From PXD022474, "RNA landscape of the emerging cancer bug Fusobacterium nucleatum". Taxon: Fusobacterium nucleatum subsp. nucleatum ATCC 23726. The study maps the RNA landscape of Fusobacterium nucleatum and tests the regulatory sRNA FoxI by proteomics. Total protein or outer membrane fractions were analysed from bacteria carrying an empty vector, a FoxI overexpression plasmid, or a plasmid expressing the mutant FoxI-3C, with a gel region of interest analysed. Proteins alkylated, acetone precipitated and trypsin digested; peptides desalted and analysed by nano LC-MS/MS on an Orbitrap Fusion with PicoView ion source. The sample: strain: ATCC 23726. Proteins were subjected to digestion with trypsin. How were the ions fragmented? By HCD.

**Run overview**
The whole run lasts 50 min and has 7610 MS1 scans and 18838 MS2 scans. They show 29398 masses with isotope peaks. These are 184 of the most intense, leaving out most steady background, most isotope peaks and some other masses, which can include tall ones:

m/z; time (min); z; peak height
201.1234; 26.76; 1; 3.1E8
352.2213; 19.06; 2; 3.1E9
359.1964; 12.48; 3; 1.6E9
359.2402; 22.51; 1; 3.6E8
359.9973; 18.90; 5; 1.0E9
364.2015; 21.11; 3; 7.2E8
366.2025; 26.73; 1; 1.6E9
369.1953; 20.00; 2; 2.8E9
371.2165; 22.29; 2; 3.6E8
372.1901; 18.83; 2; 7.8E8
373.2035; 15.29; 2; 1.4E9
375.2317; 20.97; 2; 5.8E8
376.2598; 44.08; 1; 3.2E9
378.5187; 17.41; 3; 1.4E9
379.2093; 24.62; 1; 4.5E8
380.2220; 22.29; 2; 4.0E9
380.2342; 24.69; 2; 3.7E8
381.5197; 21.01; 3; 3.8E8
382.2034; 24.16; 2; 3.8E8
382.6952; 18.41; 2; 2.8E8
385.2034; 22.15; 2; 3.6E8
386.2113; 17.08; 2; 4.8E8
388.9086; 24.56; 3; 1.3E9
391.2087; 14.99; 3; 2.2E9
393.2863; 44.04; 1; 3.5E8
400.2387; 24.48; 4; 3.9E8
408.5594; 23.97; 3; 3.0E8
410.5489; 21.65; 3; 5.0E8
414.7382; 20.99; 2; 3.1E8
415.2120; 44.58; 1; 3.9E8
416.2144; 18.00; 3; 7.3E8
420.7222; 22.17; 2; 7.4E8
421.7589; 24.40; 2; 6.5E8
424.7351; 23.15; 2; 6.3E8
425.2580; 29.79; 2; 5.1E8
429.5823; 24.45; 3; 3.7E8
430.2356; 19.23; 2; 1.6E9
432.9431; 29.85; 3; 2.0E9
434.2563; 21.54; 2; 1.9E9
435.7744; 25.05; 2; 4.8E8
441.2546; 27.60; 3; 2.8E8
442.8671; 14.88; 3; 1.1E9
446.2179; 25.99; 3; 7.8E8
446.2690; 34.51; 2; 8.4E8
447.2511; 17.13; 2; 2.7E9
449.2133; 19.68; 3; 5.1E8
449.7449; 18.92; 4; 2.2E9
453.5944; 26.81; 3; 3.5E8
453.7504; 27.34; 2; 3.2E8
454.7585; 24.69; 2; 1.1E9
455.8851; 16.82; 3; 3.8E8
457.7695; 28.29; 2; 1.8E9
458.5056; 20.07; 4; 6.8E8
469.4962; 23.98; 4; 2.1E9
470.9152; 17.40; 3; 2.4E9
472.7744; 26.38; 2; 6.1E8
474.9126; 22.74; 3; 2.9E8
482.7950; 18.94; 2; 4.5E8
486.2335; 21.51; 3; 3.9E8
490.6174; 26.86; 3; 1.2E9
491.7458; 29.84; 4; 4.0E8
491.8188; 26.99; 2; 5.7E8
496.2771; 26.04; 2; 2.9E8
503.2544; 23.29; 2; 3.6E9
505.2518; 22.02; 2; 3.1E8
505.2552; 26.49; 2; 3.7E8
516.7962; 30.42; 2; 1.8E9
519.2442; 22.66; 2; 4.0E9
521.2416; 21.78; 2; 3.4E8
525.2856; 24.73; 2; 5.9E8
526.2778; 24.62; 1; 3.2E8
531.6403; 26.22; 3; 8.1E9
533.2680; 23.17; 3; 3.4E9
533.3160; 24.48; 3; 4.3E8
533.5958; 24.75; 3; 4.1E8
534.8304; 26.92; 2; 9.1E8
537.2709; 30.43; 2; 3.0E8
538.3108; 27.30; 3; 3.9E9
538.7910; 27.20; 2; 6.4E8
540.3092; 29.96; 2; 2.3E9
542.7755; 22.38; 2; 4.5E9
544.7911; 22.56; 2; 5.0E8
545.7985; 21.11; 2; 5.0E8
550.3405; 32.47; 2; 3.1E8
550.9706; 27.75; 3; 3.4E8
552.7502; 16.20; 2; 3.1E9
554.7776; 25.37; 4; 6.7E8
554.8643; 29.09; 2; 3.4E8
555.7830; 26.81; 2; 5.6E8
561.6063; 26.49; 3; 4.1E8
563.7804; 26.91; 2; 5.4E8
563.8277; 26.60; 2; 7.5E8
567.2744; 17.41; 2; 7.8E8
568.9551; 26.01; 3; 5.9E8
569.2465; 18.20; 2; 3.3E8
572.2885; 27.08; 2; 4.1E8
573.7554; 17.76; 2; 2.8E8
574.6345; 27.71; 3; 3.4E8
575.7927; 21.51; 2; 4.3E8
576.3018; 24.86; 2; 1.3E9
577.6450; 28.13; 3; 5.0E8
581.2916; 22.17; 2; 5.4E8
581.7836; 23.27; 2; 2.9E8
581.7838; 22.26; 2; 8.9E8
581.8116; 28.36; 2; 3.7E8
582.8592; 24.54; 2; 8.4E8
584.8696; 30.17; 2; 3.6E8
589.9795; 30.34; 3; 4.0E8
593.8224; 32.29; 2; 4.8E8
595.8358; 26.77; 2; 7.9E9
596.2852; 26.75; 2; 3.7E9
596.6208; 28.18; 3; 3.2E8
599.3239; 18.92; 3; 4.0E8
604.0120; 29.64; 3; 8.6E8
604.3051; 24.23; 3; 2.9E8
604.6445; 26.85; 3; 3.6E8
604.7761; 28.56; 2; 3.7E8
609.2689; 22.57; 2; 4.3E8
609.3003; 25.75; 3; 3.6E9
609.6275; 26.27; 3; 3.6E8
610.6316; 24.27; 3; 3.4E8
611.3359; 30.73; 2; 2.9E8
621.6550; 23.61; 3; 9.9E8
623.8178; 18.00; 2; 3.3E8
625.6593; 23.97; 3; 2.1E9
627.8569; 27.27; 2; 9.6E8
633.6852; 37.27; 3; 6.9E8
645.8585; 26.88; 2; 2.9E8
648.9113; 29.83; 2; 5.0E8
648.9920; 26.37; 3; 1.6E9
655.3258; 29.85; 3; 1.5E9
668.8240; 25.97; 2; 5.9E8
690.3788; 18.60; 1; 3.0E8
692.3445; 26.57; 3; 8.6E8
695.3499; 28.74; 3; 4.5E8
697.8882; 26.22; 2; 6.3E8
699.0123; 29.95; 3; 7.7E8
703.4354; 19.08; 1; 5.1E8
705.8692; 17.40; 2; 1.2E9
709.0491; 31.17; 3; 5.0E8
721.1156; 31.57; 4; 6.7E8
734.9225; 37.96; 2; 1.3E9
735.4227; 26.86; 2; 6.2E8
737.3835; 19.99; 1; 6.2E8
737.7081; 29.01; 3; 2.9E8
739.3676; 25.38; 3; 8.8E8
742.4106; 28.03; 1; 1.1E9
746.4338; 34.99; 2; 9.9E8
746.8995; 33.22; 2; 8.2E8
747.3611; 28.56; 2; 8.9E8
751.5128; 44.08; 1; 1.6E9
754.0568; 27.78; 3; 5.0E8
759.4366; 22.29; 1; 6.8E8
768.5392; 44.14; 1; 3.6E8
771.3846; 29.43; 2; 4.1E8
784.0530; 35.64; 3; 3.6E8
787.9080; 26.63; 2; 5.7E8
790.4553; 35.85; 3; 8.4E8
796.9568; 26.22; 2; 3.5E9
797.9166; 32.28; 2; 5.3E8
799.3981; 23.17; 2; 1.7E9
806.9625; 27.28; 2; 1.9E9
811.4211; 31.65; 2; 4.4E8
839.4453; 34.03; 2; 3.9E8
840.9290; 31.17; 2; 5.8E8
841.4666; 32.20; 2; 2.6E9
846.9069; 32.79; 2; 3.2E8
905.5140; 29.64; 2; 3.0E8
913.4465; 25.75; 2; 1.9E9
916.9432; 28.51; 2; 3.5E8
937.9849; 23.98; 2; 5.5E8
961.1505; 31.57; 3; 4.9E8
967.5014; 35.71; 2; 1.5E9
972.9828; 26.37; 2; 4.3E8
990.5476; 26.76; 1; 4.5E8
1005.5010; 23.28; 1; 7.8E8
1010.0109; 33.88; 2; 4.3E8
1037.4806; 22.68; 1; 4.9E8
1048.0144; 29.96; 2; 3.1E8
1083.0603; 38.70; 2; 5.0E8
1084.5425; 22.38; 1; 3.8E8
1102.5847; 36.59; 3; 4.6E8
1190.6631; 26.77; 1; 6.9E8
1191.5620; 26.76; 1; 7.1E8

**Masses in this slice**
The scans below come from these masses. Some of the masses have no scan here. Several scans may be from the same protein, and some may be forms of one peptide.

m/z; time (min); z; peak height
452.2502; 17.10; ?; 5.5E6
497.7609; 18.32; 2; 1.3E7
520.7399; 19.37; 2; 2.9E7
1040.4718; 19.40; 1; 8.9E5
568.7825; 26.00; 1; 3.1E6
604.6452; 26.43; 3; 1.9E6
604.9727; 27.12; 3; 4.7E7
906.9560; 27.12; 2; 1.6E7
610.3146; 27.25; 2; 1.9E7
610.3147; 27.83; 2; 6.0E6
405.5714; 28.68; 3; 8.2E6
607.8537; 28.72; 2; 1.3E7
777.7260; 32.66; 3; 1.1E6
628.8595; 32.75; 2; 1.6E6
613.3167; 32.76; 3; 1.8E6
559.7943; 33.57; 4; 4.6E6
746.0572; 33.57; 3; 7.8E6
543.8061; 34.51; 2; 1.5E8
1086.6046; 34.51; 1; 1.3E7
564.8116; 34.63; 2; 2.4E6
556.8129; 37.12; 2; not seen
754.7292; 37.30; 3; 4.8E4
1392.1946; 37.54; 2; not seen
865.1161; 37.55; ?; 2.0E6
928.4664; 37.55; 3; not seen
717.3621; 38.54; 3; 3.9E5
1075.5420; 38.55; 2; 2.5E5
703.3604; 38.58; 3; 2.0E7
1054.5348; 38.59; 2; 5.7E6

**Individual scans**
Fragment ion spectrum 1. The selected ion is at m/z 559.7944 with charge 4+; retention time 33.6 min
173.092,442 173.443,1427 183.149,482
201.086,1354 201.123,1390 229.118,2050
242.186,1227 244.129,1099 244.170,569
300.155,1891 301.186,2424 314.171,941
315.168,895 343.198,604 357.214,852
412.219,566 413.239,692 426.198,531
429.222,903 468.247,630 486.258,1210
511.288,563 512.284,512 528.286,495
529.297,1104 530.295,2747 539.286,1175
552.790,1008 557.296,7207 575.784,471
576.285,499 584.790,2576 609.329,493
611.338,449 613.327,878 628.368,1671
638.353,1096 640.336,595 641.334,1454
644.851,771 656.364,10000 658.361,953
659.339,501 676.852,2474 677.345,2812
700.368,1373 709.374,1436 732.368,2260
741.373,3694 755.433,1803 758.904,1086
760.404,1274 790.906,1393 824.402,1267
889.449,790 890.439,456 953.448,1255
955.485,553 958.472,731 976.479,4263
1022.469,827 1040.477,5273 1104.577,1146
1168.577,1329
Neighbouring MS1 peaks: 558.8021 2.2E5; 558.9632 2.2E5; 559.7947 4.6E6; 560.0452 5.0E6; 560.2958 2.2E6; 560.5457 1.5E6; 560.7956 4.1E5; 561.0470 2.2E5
Proposed sequence: KDIEAVVEALKSEFM(ox)TQGPK [very strong]
Fragment ions: {"b6": 656.364, "b5": 557.296, "y9": 1040.477, "y9-CH4SO": 976.479, "y13++": 741.373, "y5": 530.295, "y10++": 584.790, "y12++": 676.852, "y3": 301.186, "y13-H2O++": 732.368, "internal DI": 229.118, "internal EAV": 300.155, "b7": 755.433, "a6": 628.368, "y11++": 641.334, "y13-CH4SO++": 709.374, "y14++": 790.906, "internal DI-CO": 201.123, "internal EA": 201.086, "y10": 1168.577, "y7-CH4SO": 760.404, "y7": 824.402, "y8": 953.448, "internal LK": 242.186, "b4": 486.258, "b5-H2O": 539.286, "y10-CH4SO": 1104.577, "a5": 529.297, "b2": 244.129, "b6-H2O": 638.353, "y14-CH4SO++": 758.904, "y10-CH4SO++": 552.790, "internal IEA": 314.171, "b3": 357.214, "y9-H2O": 1022.469, "y8-CH4SO": 889.449, "y12-CH4SO++": 644.851, "internal IEAV": 413.239, "b4-H2O": 468.247, "y4-NH3": 412.219, "y5-H2O": 512.284, "y10-H2O++ M+1": 576.285, "y11-CH4SO++": 609.329, "y10-H2O++": 575.784, "internal EA-CO": 173.092}

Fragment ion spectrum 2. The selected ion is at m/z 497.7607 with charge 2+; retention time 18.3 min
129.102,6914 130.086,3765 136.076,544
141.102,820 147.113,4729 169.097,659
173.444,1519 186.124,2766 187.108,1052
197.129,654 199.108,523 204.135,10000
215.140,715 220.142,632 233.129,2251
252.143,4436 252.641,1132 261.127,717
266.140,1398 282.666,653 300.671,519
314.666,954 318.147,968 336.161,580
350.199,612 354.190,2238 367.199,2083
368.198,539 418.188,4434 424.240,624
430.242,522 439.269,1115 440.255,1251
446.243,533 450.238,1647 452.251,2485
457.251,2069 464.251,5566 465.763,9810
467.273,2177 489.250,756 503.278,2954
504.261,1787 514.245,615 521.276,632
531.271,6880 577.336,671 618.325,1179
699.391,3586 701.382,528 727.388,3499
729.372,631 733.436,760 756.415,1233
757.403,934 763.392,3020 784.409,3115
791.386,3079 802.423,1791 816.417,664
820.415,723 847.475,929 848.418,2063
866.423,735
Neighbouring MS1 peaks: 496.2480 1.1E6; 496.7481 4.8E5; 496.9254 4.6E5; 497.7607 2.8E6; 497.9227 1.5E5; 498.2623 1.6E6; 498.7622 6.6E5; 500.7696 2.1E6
Proposed sequence: M(ox)NRIPYGK [very strong]
Fragment ions: {"y2": 204.135, "parent-CH4SO++": 465.763, "y1-H2O": 129.102, "b4": 531.271, "y4": 464.251, "y1": 147.113, "b3": 418.188, "y1-NH3": 130.086, "b6-CH4SO": 727.388, "b7-CH4SO": 784.409, "b6": 791.386, "a6": 763.392, "a4": 503.278, "y2-H2O": 186.124, "b3-CH4SO": 354.190, "b4-CH4SO": 467.273, "y3": 367.199, "b4++": 266.140, "y2-NH3": 187.108, "internal PYG": 318.147, "b5++": 314.666, "y7": 847.475, "y6": 733.436, "parent-NH3++": 489.250, "y5": 577.336, "y7++": 424.240, "b4-NH3": 514.245, "Y immonium": 136.076, "y4-H2O": 446.243}

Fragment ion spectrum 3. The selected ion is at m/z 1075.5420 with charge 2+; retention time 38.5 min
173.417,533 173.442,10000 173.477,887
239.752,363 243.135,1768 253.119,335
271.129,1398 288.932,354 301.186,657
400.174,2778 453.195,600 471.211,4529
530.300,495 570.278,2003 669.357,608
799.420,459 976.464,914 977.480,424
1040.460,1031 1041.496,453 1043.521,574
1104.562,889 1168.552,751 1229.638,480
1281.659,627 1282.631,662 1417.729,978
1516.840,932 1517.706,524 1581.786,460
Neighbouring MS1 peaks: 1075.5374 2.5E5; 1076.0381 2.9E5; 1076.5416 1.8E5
Against scan 1, this peptide measures about 86.08 Da lighter. Recurring here: scan 1's y3, y5, y9 and y10. Moved by the same mass: that scan's b3 to 271.129 (b2 here), b4 to 400.174 (b3 here), b5 to 471.211 (b4 here), b6 to 570.278 (b5 here), b7 to 669.357 (b6 here).
Proposed sequence: (ac)-DIEAVVEALKSEFM(ox)TQGPK [strong]
Fragment ions: {"b4": 471.211, "b3": 400.174, "b5": 570.278, "a2": 243.135, "b2": 271.129, "y9": 1040.460, "y13-CH4SO": 1417.729, "y10": 1168.552, "y3": 301.186, "y11": 1281.659, "b6": 669.357, "b4-H2O": 453.195, "y5": 530.300, "b2-H2O": 253.119}

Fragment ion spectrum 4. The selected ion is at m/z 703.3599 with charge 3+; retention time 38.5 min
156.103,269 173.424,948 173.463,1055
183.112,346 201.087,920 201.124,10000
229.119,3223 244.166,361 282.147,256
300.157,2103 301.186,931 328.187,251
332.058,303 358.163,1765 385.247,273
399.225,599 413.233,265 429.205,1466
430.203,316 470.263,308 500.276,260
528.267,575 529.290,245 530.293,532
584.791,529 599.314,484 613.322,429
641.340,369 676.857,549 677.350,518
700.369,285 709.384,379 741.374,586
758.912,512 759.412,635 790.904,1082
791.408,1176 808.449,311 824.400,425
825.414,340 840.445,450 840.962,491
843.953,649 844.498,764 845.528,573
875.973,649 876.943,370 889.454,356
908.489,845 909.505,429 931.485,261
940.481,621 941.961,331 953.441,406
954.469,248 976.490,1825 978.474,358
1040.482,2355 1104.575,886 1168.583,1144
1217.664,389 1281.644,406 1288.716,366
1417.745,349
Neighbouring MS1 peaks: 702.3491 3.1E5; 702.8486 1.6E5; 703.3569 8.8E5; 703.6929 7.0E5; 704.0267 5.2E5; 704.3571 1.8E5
Relative to scan 3, this peptide measures about 42.01 Da lighter. The peaks in common include that scan's y3, y5, y9 and y11. Moved by the same mass: scan 3's b2 to 229.119, b3 to 358.163, b4 to 429.205, b5 to 528.267.
Proposed sequence: DIEAVVEALKSEFM(ox)TQGPK [very strong]
Fragment ions: {"a2": 201.124, "b2": 229.119, "y9": 1040.482, "internal EAV": 300.157, "b3": 358.163, "b4": 429.205, "y14++ M+1": 791.408, "y10": 1168.583, "y14++": 790.904, "y3": 301.186, "internal EA": 201.087, "y10-CH4SO": 1104.575, "y16++": 875.973, "y14-CH4SO++ M+1": 759.412, "b9": 940.481, "internal EAVV": 399.225, "y13++": 741.374, "b5": 528.267, "y12++": 676.857, "y5": 530.293, "y10++": 584.791, "y14-CH4SO++": 758.912, "y15++": 840.445, "y7": 824.400, "y8": 953.441, "y11": 1281.644, "y11-CH4SO": 1217.664, "y11++": 641.340, "y2": 244.166, "y13-CH4SO": 1417.745, "y17-H2O++": 931.485, "a5": 500.276, "internal EAV-H2O": 282.147, "internal VVE": 328.187}

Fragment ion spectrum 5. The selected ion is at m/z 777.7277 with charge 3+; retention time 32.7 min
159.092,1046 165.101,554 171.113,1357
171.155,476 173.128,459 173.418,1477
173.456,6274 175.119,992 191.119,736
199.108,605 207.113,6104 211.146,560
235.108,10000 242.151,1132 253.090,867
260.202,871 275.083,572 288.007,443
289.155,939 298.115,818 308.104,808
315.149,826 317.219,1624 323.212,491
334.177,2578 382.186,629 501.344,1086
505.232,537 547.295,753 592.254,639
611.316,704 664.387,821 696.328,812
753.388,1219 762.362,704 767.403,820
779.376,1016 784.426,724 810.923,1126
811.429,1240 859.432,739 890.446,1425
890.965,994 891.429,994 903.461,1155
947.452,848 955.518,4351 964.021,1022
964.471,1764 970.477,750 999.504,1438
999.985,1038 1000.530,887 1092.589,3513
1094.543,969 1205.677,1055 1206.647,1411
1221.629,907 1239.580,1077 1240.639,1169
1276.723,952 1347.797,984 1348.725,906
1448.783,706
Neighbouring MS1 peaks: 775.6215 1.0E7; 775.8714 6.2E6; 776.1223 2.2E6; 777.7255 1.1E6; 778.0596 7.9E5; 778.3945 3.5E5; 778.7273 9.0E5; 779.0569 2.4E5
Proposed sequence: YAVAFC(cam)NGTAALHGAYYALGLK [strong]
Fragment ions: {"b2": 235.108, "a2": 207.113, "y9": 955.518, "y10": 1092.589, "b3": 334.177, "y3": 317.219, "y19++": 999.504, "y17++": 890.446, "internal AV": 171.113, "internal AVA": 242.151, "y5": 501.344, "b12": 1239.580, "y11": 1205.677, "y12": 1276.723, "y14": 1448.783, "internal C(cam)N": 275.083}

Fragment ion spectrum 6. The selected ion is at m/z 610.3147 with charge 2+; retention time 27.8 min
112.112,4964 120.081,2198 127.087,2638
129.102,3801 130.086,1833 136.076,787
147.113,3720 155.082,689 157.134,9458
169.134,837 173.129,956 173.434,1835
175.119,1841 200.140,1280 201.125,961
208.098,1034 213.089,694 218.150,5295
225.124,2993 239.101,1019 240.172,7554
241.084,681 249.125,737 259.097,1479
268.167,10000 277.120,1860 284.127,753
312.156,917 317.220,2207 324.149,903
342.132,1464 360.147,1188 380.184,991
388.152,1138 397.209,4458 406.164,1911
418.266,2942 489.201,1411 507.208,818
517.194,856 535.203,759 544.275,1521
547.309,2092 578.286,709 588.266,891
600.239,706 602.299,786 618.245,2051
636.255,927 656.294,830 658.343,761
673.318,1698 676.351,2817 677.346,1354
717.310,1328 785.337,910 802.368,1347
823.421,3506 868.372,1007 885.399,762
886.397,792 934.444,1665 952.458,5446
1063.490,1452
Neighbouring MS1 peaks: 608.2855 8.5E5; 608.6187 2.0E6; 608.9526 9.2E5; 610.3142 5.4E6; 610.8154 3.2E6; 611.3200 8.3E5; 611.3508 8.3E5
Proposed sequence: (+26)-IQEFEETVAK [strong]
Fragment ions: {"b2": 268.167, "a2": 240.172, "y8": 952.458, "y2": 218.150, "a1": 112.112, "b3": 397.209, "y1-H2O": 129.102, "y1": 147.113, "y7": 823.421, "y4": 418.266, "y6": 676.351, "y3": 317.220, "F immonium": 120.081, "y5": 547.309, "internal EFE": 406.164, "internal EF": 277.120, "y1-NH3": 130.086, "b5": 673.318, "y8-H2O": 934.444, "b4": 544.275, "y9-NH3": 1063.490, "b6": 802.368, "y2-H2O": 200.140, "internal EFE-H2O": 388.152, "b3-NH3": 380.184, "y2-NH3": 201.125, "b6-NH3": 785.337, "b5-NH3": 656.294, "internal FEET": 507.208, "b7-H2O M+1": 886.397, "b7-H2O": 885.399, "y6-H2O": 658.343, "internal EFEE": 535.203, "internal EF-CO": 249.125}

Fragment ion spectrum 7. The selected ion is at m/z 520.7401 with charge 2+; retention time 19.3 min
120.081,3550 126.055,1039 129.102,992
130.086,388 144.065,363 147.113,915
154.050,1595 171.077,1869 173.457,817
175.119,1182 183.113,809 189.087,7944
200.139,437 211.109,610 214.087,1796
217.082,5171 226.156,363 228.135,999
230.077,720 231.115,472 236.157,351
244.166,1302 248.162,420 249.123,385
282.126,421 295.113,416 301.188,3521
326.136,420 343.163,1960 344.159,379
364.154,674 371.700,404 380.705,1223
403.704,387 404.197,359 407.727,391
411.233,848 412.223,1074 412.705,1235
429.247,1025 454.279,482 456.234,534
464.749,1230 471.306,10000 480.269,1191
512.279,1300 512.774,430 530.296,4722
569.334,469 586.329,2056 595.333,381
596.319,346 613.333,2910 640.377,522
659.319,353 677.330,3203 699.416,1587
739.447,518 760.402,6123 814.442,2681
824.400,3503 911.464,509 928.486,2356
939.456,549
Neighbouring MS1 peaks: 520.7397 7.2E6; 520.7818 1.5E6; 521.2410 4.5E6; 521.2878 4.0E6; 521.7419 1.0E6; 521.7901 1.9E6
Relative to scan 4, the neutral mass is about 1067.59 Da lighter. The peaks in common include scan 4's y2, y3, y5 and y7.
Proposed sequence: SEFM(ox)TQGPK [very strong]
Fragment ions: {"a2": 189.087, "y7-CH4SO": 760.402, "b2": 217.082, "y5": 530.296, "F immonium": 120.081, "y3": 301.188, "y7": 824.400, "y6": 677.330, "y6-CH4SO": 613.333, "y2": 244.166, "y5-H2O": 512.279, "y7++": 412.705, "y7-CH4SO++": 380.705, "y4-NH3": 412.223, "y4": 429.247, "y1-H2O": 129.102, "y1": 147.113, "b3": 364.154, "internal FM(ox)": 295.113, "y1-NH3": 130.086, "y2-H2O": 226.156, "y6-H2O": 659.319}
Probable co-eluting peptide: INDLDPAKR (2+), giving y1 175.119, b2 228.135, b3 343.163, y4 471.306, y5 586.329, y6 699.416, y7 814.442, y8 928.486

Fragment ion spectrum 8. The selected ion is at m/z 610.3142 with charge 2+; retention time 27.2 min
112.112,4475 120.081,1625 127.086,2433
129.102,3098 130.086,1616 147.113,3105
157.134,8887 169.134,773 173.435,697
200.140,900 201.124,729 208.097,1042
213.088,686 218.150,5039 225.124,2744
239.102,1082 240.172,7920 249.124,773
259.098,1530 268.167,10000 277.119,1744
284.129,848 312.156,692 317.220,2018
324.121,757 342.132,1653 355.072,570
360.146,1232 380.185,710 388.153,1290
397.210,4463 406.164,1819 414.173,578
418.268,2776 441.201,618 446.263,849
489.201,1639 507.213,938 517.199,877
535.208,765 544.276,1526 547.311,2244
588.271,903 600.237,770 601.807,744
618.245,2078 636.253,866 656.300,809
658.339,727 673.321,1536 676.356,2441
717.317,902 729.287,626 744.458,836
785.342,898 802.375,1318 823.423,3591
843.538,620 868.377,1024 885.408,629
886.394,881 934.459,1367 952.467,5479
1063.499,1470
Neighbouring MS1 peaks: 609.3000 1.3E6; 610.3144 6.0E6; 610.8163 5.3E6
The same precursor as scan 6. Recurring here: that scan's y1, y2, y3, y4, y5, y6, y7 and y8.
Proposed sequence: (+26)-IQEFEETVAK [strong]
Fragment ions: {"b2": 268.167, "a2": 240.172, "y8": 952.467, "y2": 218.150, "a1": 112.112, "b3": 397.210, "y7": 823.423, "y1": 147.113, "y1-H2O": 129.102, "y4": 418.268, "y6": 676.356, "y5": 547.311, "y3": 317.220, "internal EFE": 406.164, "internal EF": 277.119, "F immonium": 120.081, "y1-NH3": 130.086, "b5": 673.321, "b4": 544.276, "y9-NH3": 1063.499, "y8-H2O": 934.459, "internal EFE-H2O": 388.153, "internal FEET": 507.213, "y2-H2O": 200.140, "b6-NH3": 785.342, "b7-NH3": 886.394, "b5-NH3": 656.300, "internal EF-CO": 249.124, "internal EFEE": 535.208, "parent-NH3++": 601.807, "y2-NH3": 201.124, "y6-H2O": 658.339, "b3-NH3": 380.185, "b7-H2O": 885.408}

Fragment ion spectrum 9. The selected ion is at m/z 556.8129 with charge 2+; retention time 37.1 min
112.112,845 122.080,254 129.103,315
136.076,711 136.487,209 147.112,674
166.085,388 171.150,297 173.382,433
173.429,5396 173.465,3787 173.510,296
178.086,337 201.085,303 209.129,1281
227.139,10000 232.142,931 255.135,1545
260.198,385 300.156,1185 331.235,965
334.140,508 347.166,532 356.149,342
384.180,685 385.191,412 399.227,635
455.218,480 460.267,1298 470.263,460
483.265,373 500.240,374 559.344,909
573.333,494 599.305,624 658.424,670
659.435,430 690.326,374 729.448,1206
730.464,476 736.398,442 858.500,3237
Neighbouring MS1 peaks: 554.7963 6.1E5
Proposed sequence: (+26)-DIEAVVEALK [strong]
Fragment ions: {"a2": 227.139, "y8": 858.500, "b2": 255.135, "y7": 729.448, "internal EAV": 300.156, "y3": 331.235, "y5": 559.344, "b3": 384.180, "y1": 147.112, "y6": 658.424, "internal EAVV": 399.227, "b4": 455.218, "y2": 260.198, "y1-H2O": 129.103}

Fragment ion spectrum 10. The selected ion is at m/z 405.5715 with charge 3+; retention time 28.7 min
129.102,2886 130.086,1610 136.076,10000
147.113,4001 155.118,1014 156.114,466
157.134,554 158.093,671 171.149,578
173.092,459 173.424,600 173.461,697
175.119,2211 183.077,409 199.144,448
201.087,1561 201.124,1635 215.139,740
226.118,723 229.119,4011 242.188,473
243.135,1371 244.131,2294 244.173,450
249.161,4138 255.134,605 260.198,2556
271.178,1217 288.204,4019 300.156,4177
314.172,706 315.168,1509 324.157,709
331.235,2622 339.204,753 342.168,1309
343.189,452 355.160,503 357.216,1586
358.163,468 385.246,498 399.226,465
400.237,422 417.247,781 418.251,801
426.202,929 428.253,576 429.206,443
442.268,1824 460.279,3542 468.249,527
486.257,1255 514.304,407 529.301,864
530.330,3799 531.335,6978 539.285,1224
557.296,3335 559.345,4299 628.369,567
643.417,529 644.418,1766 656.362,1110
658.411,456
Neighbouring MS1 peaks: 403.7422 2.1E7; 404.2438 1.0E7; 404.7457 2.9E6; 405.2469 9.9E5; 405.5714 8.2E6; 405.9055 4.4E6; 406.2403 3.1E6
Compared with scan 9, this peptide measures about 102.08 Da heavier. Recurring here: scan 9's y1, y2, y3, y5 and y6. Moved by the same mass: scan 9's b2 to 357.216 (b3 here), b3 to 486.257 (b4 here), b4 to 557.296 (b5 here).
Proposed sequence: KDIEAVVEALK [very strong]
Fragment ions: {"y5": 559.345, "internal EAV": 300.156, "y1": 147.113, "y4": 460.279, "b5": 557.296, "y1-H2O": 129.102, "y3": 331.235, "y2": 260.198, "b2": 244.131, "y4-H2O": 442.268, "y1-NH3": 130.086, "b3": 357.216, "b4": 486.257, "b5-H2O": 539.285, "b6": 656.362, "a5": 529.301, "b3-H2O": 339.204, "b2-H2O": 226.118, "internal IEA": 314.172, "a6": 628.369, "b4-H2O": 468.249, "y2-H2O": 242.188, "internal DIE": 358.163, "internal EAVV": 399.226, "y6": 658.411}

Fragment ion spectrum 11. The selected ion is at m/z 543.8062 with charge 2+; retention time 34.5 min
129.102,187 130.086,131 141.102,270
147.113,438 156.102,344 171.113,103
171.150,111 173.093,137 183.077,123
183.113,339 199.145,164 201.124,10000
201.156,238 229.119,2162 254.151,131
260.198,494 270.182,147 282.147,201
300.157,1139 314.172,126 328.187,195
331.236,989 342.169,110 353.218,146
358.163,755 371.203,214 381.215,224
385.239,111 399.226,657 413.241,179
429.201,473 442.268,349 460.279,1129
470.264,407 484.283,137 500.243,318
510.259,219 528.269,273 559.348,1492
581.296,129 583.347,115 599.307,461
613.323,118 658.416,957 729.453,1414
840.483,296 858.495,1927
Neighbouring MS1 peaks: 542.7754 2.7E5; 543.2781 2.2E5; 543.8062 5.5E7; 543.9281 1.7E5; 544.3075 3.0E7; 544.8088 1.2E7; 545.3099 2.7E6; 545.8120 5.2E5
Compared with scan 9, this peptide measures about 26.01 Da lighter. Recurring here: that scan's y1, y2, y3, y5, y6, y7 and y8. Shifted by that mass: that scan's b2 to 229.119, b3 to 358.163, b4 to 429.201.
Proposed sequence: DIEAVVEALK [very strong]
Fragment ions: {"a2": 201.124, "b2": 229.119, "y8": 858.495, "y5": 559.348, "y7": 729.453, "internal EAV": 300.157, "y4": 460.279, "y3": 331.236, "y6": 658.416, "b3": 358.163, "internal EAVV": 399.226, "y2": 260.198, "b4": 429.201, "y1": 147.113, "y4-H2O": 442.268, "y8-H2O": 840.483, "b5": 528.269, "b5-H2O": 510.259, "internal EAV-H2O": 282.147, "internal VVE": 328.187, "y1-H2O": 129.102, "internal IEAV": 413.241, "internal VV": 199.145, "internal AVV": 270.182, "y1-NH3": 130.086, "internal IEA": 314.172, "internal VV-CO": 171.150, "internal AV": 171.113}

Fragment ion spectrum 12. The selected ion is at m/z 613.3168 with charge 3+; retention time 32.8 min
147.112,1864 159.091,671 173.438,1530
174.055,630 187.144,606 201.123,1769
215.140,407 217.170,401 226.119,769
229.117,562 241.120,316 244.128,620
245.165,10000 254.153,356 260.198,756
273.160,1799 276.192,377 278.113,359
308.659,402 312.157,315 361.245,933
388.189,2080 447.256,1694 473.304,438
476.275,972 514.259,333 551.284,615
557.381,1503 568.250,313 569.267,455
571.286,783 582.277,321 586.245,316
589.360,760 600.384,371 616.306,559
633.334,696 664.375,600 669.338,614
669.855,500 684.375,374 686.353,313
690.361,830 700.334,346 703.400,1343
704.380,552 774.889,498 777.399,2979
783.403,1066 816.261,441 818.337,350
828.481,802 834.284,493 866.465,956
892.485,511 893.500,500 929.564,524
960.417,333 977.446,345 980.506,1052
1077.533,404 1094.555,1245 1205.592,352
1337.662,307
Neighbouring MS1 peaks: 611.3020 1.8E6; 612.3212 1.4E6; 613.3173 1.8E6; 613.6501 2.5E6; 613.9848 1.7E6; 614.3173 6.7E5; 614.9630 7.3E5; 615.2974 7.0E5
Proposed sequence: (+26)-FVDIDKNNYNIDTIK [strong]
Fragment ions: {"a2": 245.165, "b3": 388.189, "y1": 147.112, "b2": 273.160, "internal DI-CO": 201.123, "y6": 703.400, "y9": 1094.555, "y13++": 783.403, "y8": 980.506, "y4": 476.275, "y7": 866.465, "y3": 361.245, "y5": 589.360, "y2": 260.198, "internal DK": 244.128, "y11++": 669.338, "internal TI-CO": 187.144, "internal DI": 229.117, "b5": 616.306, "y13-NH3++": 774.889, "internal TI": 215.140, "y9-NH3": 1077.533, "internal NY": 278.113, "y11": 1337.662}

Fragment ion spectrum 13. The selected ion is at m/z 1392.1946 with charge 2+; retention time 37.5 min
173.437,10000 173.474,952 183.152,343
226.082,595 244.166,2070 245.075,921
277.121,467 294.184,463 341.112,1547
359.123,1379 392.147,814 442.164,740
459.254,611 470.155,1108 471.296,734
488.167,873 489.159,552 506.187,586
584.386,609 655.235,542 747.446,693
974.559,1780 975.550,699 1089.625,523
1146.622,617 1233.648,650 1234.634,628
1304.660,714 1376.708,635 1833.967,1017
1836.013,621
Proposed sequence: ENDEFITTPITFAASGN(deam)GGLYLGGIPK [strong]
Fragment ions: {"y2": 244.166, "y10": 974.559, "b3-H2O": 341.112, "b3": 359.123, "b4-H2O": 470.155, "y19": 1833.967, "b4": 488.167, "internal DEF": 392.147, "y5": 471.296, "y14": 1304.660, "y7": 747.446, "y13": 1233.648, "y12": 1146.622, "y6": 584.386, "b2-H2O": 226.082, "internal EF": 277.121}

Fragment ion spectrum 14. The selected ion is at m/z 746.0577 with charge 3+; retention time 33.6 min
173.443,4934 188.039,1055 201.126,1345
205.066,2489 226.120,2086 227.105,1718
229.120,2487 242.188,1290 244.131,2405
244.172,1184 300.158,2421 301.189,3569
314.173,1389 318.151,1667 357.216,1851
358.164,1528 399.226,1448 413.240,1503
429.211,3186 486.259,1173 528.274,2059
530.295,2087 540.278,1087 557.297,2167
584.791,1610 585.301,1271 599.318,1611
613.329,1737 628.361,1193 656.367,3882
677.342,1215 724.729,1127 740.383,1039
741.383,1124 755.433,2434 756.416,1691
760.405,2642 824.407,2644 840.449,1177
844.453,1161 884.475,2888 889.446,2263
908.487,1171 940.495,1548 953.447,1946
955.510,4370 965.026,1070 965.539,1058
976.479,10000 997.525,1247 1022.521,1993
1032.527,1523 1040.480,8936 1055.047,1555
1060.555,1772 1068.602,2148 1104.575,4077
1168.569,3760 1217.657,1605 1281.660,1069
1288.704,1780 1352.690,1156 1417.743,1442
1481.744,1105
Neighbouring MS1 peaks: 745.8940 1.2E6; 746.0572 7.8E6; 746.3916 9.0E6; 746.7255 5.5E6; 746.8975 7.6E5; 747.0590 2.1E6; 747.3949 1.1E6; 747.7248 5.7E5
Same neutral mass as scan 1, at another charge and at about the same time. The peaks in common include that scan's y3, y5, y7, y8, y9, y10, y10++ and y13++.
Proposed sequence: KDIEAVVEALKSEFM(ox)TQGPK [very strong]
Fragment ions: {"y9-CH4SO": 976.479, "y9": 1040.480, "b9": 955.510, "y10-CH4SO": 1104.575, "b6": 656.367, "y10": 1168.569, "y3": 301.189, "b8": 884.475, "y7": 824.407, "y7-CH4SO": 760.405, "internal DI": 229.120, "b7": 755.433, "internal EAV": 300.158, "b2": 244.131, "y8-CH4SO": 889.446, "b5": 557.297, "b10": 1068.602, "y5": 530.295, "b2-H2O": 226.120, "y8": 953.447, "b3": 357.216, "y12-CH4SO": 1288.704, "b2-NH3": 227.105, "y10++": 584.791, "y11-CH4SO": 1217.657, "internal DIE": 358.164, "internal IEAV": 413.240, "internal EAVV": 399.226, "y13-CH4SO": 1417.743, "internal IEA": 314.173, "internal DI-CO": 201.126, "internal LK": 242.188, "y6": 677.342, "y15++": 840.449, "b4": 486.259, "y12": 1352.690, "parent-CH4SO+++": 724.729, "y13++": 741.383, "y13": 1481.744, "y11": 1281.660, "parent-NH3+++": 740.383}

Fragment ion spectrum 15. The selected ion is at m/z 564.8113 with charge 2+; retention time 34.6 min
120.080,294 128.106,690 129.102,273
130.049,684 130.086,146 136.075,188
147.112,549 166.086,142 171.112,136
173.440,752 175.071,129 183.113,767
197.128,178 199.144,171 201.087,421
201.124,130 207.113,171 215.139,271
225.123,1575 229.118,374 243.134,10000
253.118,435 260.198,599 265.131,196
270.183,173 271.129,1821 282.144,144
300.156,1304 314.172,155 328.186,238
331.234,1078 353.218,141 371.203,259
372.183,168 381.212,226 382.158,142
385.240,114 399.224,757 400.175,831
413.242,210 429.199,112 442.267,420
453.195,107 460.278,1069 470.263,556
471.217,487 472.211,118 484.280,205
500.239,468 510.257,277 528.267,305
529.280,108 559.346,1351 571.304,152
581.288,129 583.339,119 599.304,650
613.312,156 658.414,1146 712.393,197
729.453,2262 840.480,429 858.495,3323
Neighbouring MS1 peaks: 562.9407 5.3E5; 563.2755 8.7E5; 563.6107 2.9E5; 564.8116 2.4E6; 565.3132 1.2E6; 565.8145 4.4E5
Relative to scan 11, this peptide measures about 42.01 Da heavier. Shared peaks include scan 11's y1, y2, y3, y4, y5, y6, y7 and y8. Moved by the same mass: that scan's b2 to 271.129, b3 to 400.175.
Proposed sequence: (ac)-DIEAVVEALK [moderate]
Fragment ions: {"a2": 243.134, "y8": 858.495, "y7": 729.453, "b2": 271.129, "y5": 559.346, "internal EAV": 300.156, "y6": 658.414, "y3": 331.234, "y4": 460.278, "b3": 400.175, "internal EAVV": 399.224, "a1": 130.049, "y2": 260.198, "y1": 147.112, "b2-H2O": 253.118, "y8-H2O": 840.480, "internal EA": 201.087, "y4-H2O": 442.267, "internal VE": 229.118, "y1-H2O": 129.102, "internal VVE": 328.186, "internal IEAV": 413.242, "internal AVV": 270.183, "internal VV": 199.144, "internal IEA": 314.172, "y1-NH3": 130.086, "internal EAV-H2O": 282.144, "b3-H2O": 382.158, "internal AV": 171.112, "internal VE-CO": 201.124, "b4-H2O": 453.195}

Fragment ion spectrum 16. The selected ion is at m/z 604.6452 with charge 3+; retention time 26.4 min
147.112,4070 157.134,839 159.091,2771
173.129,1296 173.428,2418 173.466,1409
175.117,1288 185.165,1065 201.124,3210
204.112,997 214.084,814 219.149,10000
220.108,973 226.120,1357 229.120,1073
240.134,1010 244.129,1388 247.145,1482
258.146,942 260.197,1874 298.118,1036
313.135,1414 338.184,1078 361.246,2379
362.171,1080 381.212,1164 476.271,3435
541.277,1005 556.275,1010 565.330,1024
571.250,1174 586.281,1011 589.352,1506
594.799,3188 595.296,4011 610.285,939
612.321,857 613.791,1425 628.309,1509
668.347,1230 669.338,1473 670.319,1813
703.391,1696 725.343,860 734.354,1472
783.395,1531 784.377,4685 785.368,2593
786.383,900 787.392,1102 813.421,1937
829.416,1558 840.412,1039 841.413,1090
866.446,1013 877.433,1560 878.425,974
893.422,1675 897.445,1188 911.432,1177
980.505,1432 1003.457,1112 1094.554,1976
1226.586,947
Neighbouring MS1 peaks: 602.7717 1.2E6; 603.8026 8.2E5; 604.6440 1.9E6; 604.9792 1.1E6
Against scan 12, this peptide measures about 26.01 Da lighter. Shared peaks include that scan's y3, y4, y5, y6, y8, y9, y11++ and y13++. Shifted by that mass: scan 12's b2 to 247.145, b3 to 362.171.
Proposed sequence: FVDIDKNNYNIDTIK [very strong]
Fragment ions: {"a2": 219.149, "y1": 147.112, "y4": 476.271, "y3": 361.246, "y9": 1094.554, "y2": 260.197, "y6": 703.391, "y13++": 783.395, "y5": 589.352, "b2": 247.145, "y11++": 669.338, "y8": 980.505, "b3": 362.171}

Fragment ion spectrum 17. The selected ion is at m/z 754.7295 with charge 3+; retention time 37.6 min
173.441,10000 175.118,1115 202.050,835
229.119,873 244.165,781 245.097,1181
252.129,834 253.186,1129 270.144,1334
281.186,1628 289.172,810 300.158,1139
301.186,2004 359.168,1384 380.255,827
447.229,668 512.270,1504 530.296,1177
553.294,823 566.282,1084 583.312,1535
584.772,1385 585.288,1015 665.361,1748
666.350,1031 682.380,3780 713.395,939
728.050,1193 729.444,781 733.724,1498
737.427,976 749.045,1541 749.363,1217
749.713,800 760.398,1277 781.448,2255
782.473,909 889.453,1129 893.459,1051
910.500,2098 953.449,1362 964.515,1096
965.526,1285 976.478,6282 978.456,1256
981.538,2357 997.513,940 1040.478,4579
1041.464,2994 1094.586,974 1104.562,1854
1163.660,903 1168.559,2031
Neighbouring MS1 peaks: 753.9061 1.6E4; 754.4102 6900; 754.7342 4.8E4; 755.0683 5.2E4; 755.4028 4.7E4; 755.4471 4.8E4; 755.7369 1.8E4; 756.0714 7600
Against scan 14, the neutral mass is about 26.02 Da heavier. Recurring here: scan 14's y3, y5, y8, y9 and y10. Moved by the same mass: scan 14's b2 to 270.144, b4 to 512.270, b5 to 583.312, b6 to 682.380, b7 to 781.448.
Proposed sequence: (+26)-KDIEAVVEALKSEFM(ox)TQGPK [strong]
Fragment ions: {"y9-CH4SO": 976.478, "y9": 1040.478, "b6": 682.380, "b9": 981.538, "b7": 781.448, "b8": 910.500, "y10": 1168.559, "y3": 301.186, "b6-NH3": 665.361, "parent-NH3+++": 749.045, "b5": 583.312, "b4": 512.270, "y8": 953.449, "b2": 270.144, "b9-NH3 M+1": 965.526, "y7-CH4SO": 760.398, "y5": 530.296, "internal EAV": 300.158, "b9-NH3": 964.515, "b5-NH3": 566.282, "b8-NH3": 893.459, "y2": 244.165, "b8-NH3++": 447.229}

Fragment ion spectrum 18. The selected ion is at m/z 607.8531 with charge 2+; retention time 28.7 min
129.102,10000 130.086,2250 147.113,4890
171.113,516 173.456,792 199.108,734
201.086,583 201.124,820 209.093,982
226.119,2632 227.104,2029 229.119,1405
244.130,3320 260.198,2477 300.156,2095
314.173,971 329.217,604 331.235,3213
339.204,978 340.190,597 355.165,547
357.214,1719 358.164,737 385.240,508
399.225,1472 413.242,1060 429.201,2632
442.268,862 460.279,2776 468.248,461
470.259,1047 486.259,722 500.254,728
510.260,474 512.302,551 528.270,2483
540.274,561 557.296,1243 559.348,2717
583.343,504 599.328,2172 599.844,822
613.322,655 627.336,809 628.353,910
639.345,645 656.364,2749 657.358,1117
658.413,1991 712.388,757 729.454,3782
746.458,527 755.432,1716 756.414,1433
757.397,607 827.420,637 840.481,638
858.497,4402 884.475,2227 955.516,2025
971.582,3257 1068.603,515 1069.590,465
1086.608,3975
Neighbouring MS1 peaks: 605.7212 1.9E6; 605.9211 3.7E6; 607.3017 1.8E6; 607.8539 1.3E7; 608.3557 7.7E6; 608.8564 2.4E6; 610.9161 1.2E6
Same neutral mass as scan 10, at another charge and at about the same time. The peaks in common include that scan's b5, b6, y1, y2, y3, y4, y5 and y6.
Proposed sequence: KDIEAVVEALK [very strong]
Fragment ions: {"y1-H2O": 129.102, "y1": 147.113, "y8": 858.497, "y10": 1086.608, "y7": 729.454, "b2": 244.130, "y9": 971.582, "y3": 331.235, "y4": 460.279, "b6": 656.364, "y5": 559.348, "b2-H2O": 226.119, "internal DIEA": 429.201, "y2": 260.198, "y1-NH3": 130.086, "b8": 884.475, "internal EAV": 300.156, "b2-NH3": 227.104, "b9": 955.516, "y6": 658.413, "b3": 357.214, "b7": 755.432, "internal EAVV": 399.225, "internal DI": 229.119, "b5": 557.296, "internal IEAV": 413.242, "b3-H2O": 339.204, "internal IEA": 314.173, "y4-H2O": 442.268, "internal DI-CO": 201.124, "internal DIE": 358.164, "b4": 486.259, "y8-H2O": 840.481, "a3": 329.217, "b3-NH3": 340.190, "internal EA": 201.086, "b5-NH3": 540.274, "internal AV": 171.113, "b10": 1068.603, "y10-NH3": 1069.590, "b4-H2O": 468.248}

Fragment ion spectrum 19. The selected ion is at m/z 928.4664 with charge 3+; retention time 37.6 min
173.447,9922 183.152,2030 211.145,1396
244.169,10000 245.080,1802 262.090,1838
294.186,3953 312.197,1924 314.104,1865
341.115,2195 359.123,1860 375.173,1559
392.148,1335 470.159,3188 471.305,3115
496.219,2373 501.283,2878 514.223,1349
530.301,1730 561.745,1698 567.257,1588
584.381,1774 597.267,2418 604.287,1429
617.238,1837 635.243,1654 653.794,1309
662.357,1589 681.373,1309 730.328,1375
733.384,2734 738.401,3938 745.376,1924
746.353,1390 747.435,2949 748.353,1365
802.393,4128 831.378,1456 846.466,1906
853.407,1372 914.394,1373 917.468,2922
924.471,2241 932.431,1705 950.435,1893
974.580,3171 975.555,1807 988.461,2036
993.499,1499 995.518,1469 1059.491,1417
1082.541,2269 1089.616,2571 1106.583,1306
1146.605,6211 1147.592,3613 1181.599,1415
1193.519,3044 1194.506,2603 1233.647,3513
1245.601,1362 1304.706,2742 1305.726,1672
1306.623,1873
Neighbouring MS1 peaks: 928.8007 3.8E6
The same neutral mass as scan 13, at another charge and at about the same time. The peaks in common include that scan's b3, y2, y5, y6, y7, y10, y12 and y13.
Proposed sequence: ENDEFITTPITFAASGN(deam)GGLYLGGIPK [strong]
Fragment ions: {"y2": 244.169, "y12": 1146.605, "internal TPI-H2O": 294.186, "y13": 1233.647, "b4-H2O": 470.159, "y10": 974.580, "y5": 471.305, "y7": 747.435, "y14": 1304.706, "y11": 1089.616, "b3-H2O": 341.115, "internal TPI": 312.197, "b8": 950.435, "b3": 359.123, "b5-H2O": 617.238, "y6": 584.381, "internal PITFA": 530.301, "b5": 635.243, "internal DEF": 392.148}

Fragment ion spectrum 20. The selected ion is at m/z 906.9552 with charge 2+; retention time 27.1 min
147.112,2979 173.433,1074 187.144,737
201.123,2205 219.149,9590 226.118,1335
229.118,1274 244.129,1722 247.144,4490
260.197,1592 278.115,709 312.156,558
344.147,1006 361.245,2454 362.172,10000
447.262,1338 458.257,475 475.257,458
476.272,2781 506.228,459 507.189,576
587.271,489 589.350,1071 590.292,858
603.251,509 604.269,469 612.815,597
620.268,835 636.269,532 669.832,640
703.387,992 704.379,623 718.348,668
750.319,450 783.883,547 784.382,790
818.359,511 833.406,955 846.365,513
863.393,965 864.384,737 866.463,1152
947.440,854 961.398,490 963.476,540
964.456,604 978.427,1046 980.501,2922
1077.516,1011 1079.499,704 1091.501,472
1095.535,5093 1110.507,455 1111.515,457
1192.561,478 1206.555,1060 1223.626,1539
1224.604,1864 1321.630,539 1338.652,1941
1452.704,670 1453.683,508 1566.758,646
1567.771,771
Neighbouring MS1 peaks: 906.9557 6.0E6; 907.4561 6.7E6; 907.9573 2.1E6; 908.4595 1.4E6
Compared with scan 16, the neutral mass is about 0.98 Da heavier. The peaks in common include scan 16's b2, b3, y1, y2, y3, y4, y5 and y8. Moved by the same mass, divided by the ion's charge: scan 16's y9 to 1095.535, y11++ to 669.832, y13++ to 783.883.
Proposed sequence: FVDIDKN(deam)NYNIDTIK [very strong]
Fragment ions: {"b3": 362.172, "a2": 219.149, "y9": 1095.535, "b2": 247.144, "y1": 147.112, "y8": 980.501, "y4": 476.272, "y3": 361.245, "internal DI-CO": 201.123, "y11": 1338.652, "internal DK": 244.129, "y2": 260.197, "y10": 1223.626, "a4": 447.262, "internal DI": 229.118, "y7": 866.463, "y5": 589.350, "b10-H2O": 1206.555, "y9-H2O": 1077.516, "internal DID": 344.147, "b7": 833.406, "b8": 947.440, "y13++ M+1": 784.382, "y13 M+1": 1567.771, "internal NY": 278.115, "y13": 1566.758, "y11++": 669.832, "y13++": 783.883, "y8-NH3": 963.476, "y11-NH3": 1321.630, "y4-H2O": 458.257, "b10-NH3++": 604.269, "internal YNID": 506.228, "b4": 475.257, "b9 M+1": 1111.515, "b9": 1110.507}

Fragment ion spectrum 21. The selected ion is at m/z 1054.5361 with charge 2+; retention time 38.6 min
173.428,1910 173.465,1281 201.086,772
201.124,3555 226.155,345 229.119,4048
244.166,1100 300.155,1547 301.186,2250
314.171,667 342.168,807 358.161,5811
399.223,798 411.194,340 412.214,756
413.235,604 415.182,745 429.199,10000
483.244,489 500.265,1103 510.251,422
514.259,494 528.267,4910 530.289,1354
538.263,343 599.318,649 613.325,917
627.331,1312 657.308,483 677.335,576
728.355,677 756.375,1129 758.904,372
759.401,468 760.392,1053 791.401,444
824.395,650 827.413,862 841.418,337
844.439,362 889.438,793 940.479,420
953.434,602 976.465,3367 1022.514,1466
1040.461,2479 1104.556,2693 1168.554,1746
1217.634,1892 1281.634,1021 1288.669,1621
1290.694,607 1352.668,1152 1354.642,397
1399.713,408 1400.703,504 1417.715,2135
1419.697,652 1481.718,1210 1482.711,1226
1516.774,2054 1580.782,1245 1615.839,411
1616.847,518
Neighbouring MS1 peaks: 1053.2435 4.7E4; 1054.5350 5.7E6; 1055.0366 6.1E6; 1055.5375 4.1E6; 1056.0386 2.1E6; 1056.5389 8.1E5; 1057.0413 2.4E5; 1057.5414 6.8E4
Same neutral mass as scan 4, in a different charge state and at about the same time. Recurring here: that scan's b5, y2, y3, y5, y7, y8, y9 and y11.
Proposed sequence: DIEAVVEALKSEFM(ox)TQGPK [very strong]
Fragment ions: {"b4": 429.199, "b3": 358.161, "b5": 528.267, "b2": 229.119, "a2": 201.124, "y9-CH4SO": 976.465, "y9": 1040.461, "y3": 301.186, "y10": 1168.554, "internal EAV": 300.155, "y5": 530.289, "b6": 627.331, "y14": 1580.782, "y13 M+1": 1482.711, "y13": 1481.718, "y12": 1352.668, "b7": 756.375, "y2": 244.166, "y7-CH4SO": 760.392, "y11": 1281.634, "y6-CH4SO": 613.325, "b8": 827.413, "internal EAVV": 399.223, "y8-CH4SO": 889.438, "internal EA": 201.086, "y4-NH3": 412.214, "internal IEA": 314.171, "y7": 824.395, "y8": 953.434, "y6": 677.335, "b5-H2O": 510.251, "y17++": 940.479, "y2-H2O": 226.155, "b4-H2O": 411.194}

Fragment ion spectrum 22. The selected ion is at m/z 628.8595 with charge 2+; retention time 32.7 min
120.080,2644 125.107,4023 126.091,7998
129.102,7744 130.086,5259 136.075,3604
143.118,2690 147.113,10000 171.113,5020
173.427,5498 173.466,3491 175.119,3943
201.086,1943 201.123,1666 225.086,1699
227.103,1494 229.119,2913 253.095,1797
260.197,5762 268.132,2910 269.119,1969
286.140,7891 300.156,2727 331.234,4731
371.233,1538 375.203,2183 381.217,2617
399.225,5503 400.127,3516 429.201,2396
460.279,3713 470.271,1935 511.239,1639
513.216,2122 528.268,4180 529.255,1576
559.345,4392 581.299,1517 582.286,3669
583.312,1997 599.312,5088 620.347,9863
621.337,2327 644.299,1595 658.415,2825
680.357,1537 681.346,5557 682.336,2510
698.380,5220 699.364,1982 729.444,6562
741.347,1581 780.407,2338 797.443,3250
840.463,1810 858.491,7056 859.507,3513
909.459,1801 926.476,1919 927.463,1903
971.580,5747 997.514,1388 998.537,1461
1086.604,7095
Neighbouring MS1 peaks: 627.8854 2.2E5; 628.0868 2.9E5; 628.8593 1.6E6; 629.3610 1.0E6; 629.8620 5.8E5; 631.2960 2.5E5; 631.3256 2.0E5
Relative to scan 10, this peptide measures about 42.01 Da heavier. The peaks in common include that scan's y1, y2, y3, y4, y5 and y6. Shifted by that mass: that scan's b2 to 286.140, b3 to 399.225, b4 to 528.268, b5 to 599.312, b6 to 698.380.
Proposed sequence: (ac)-KDIEAVVEALK [strong]
Fragment ions: {"y1": 147.113, "parent-NH3++": 620.347, "b2": 286.140, "y1-H2O": 129.102, "y10": 1086.604, "y8": 858.491, "y7": 729.444, "y2": 260.197, "y9": 971.580, "b6-NH3": 681.346, "b3": 399.225, "y1-NH3": 130.086, "b6": 698.380, "b5": 599.312, "b1": 171.113, "y3": 331.234, "y5": 559.345, "b4": 528.268, "y4": 460.279, "b5-NH3": 582.286, "b7": 797.443, "internal DI": 229.119, "b2-H2O": 268.132, "y6": 658.415, "b5++": 300.156, "a1": 143.118, "b3-H2O": 381.217, "internal DIEA": 429.201, "b7-NH3": 780.407, "internal EA": 201.086, "b8": 926.476, "b8-NH3": 909.459, "internal DI-CO": 201.123, "b4-NH3": 511.239, "a3": 371.233, "b6-H2O": 680.357, "b5-H2O": 581.299, "b9": 997.514}

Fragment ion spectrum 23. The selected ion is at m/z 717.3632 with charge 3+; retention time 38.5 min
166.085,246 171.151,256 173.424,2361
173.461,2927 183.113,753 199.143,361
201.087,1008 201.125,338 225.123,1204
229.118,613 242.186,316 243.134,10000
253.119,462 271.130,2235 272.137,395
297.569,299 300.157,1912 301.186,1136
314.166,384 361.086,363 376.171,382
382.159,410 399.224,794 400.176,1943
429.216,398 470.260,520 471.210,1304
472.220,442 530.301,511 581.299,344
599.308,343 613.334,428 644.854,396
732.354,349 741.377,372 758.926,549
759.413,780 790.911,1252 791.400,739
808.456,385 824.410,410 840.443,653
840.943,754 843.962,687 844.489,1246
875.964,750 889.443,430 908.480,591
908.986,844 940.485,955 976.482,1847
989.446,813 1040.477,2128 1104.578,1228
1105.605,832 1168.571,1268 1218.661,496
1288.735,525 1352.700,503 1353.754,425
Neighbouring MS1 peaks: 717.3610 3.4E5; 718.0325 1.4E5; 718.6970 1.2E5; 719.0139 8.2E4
Same neutral mass as scan 3, at another charge and at about the same time. The peaks in common include that scan's b2, b3, b4, y3, y5, y9 and y10.
Proposed sequence: (ac)-DIEAVVEALKSEFM(ox)TQGPK [moderate]
Fragment ions: {"a2": 243.134, "b2": 271.130, "y9": 1040.477, "b3": 400.176, "internal EAV": 300.157, "y9-CH4SO": 976.482, "b4": 471.210, "y10": 1168.571, "y14++": 790.911, "y10-CH4SO": 1104.578, "y3": 301.186, "internal EA": 201.087, "y17++": 940.485, "y17-CH4SO++ M+1": 908.986, "internal EAVV": 399.224, "y15++ M+1": 840.943, "y16++": 875.964, "y16-CH4SO++": 843.962, "y15++": 840.443, "internal VE": 229.118, "y17-CH4SO++": 908.480, "y5": 530.301, "y12": 1352.700, "b2-H2O": 253.119, "y6-CH4SO": 613.334, "b3-H2O": 382.159, "y7": 824.410, "y13++": 741.377, "internal VE-CO": 201.125}

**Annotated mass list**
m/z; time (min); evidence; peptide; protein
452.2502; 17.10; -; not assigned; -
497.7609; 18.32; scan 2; M(ox)NRIPYGK; pseC
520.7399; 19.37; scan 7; SEFM(ox)TQGPK; pseC
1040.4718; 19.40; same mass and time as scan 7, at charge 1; SEFM(ox)TQGPK; pseC
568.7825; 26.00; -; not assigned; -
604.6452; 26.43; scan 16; FVDIDKNNYNIDTIK; pseC
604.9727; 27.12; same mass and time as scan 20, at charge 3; FVDIDKN(deam)NYNIDTIK; pseC
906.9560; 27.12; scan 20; FVDIDKN(deam)NYNIDTIK; pseC
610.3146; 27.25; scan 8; (+26)-IQEFEETVAK; pseC
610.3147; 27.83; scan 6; (+26)-IQEFEETVAK; pseC
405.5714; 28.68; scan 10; KDIEAVVEALK; pseC
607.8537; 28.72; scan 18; KDIEAVVEALK; pseC
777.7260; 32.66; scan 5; YAVAFC(cam)NGTAALHGAYYALGLK; pseC
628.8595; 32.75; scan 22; (ac)-KDIEAVVEALK; pseC
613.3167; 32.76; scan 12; (+26)-FVDIDKNNYNIDTIK; pseC
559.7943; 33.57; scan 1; KDIEAVVEALKSEFM(ox)TQGPK; pseC
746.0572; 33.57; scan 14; KDIEAVVEALKSEFM(ox)TQGPK; pseC
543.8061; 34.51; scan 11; DIEAVVEALK; pseC
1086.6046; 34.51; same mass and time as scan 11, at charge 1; DIEAVVEALK; pseC
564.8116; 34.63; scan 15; (ac)-DIEAVVEALK (uncertain); pseC, if the peptide is right
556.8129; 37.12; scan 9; (+26)-DIEAVVEALK; pseC
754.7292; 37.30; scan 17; (+26)-KDIEAVVEALKSEFM(ox)TQGPK; pseC
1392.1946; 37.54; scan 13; ENDEFITTPITFAASGN(deam)GGLYLGGIPK; pseC
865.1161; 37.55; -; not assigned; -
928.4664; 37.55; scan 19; ENDEFITTPITFAASGN(deam)GGLYLGGIPK; pseC
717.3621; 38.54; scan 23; (ac)-DIEAVVEALKSEFM(ox)TQGPK (uncertain); pseC, if the peptide is right
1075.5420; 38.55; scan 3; (ac)-DIEAVVEALKSEFM(ox)TQGPK; pseC
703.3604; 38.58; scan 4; DIEAVVEALKSEFM(ox)TQGPK; pseC
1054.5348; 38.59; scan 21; DIEAVVEALKSEFM(ox)TQGPK; pseC

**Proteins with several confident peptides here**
- Scans 1, 2, 3, 4, 5, 6, 7, 8, 9, 10, 11, 12, 13, 14, 16, 17, 18, 19, 20, 21 and 22: 10 peptides of UDP-4-keto-6-deoxy-N-acetylglucosamine 4-aminotransferase (pseC, D5RFF7). These scans cover residues 1-8, 14-43 and 49-112 of its 400 residues. Scans 15 and 23 may belong here too.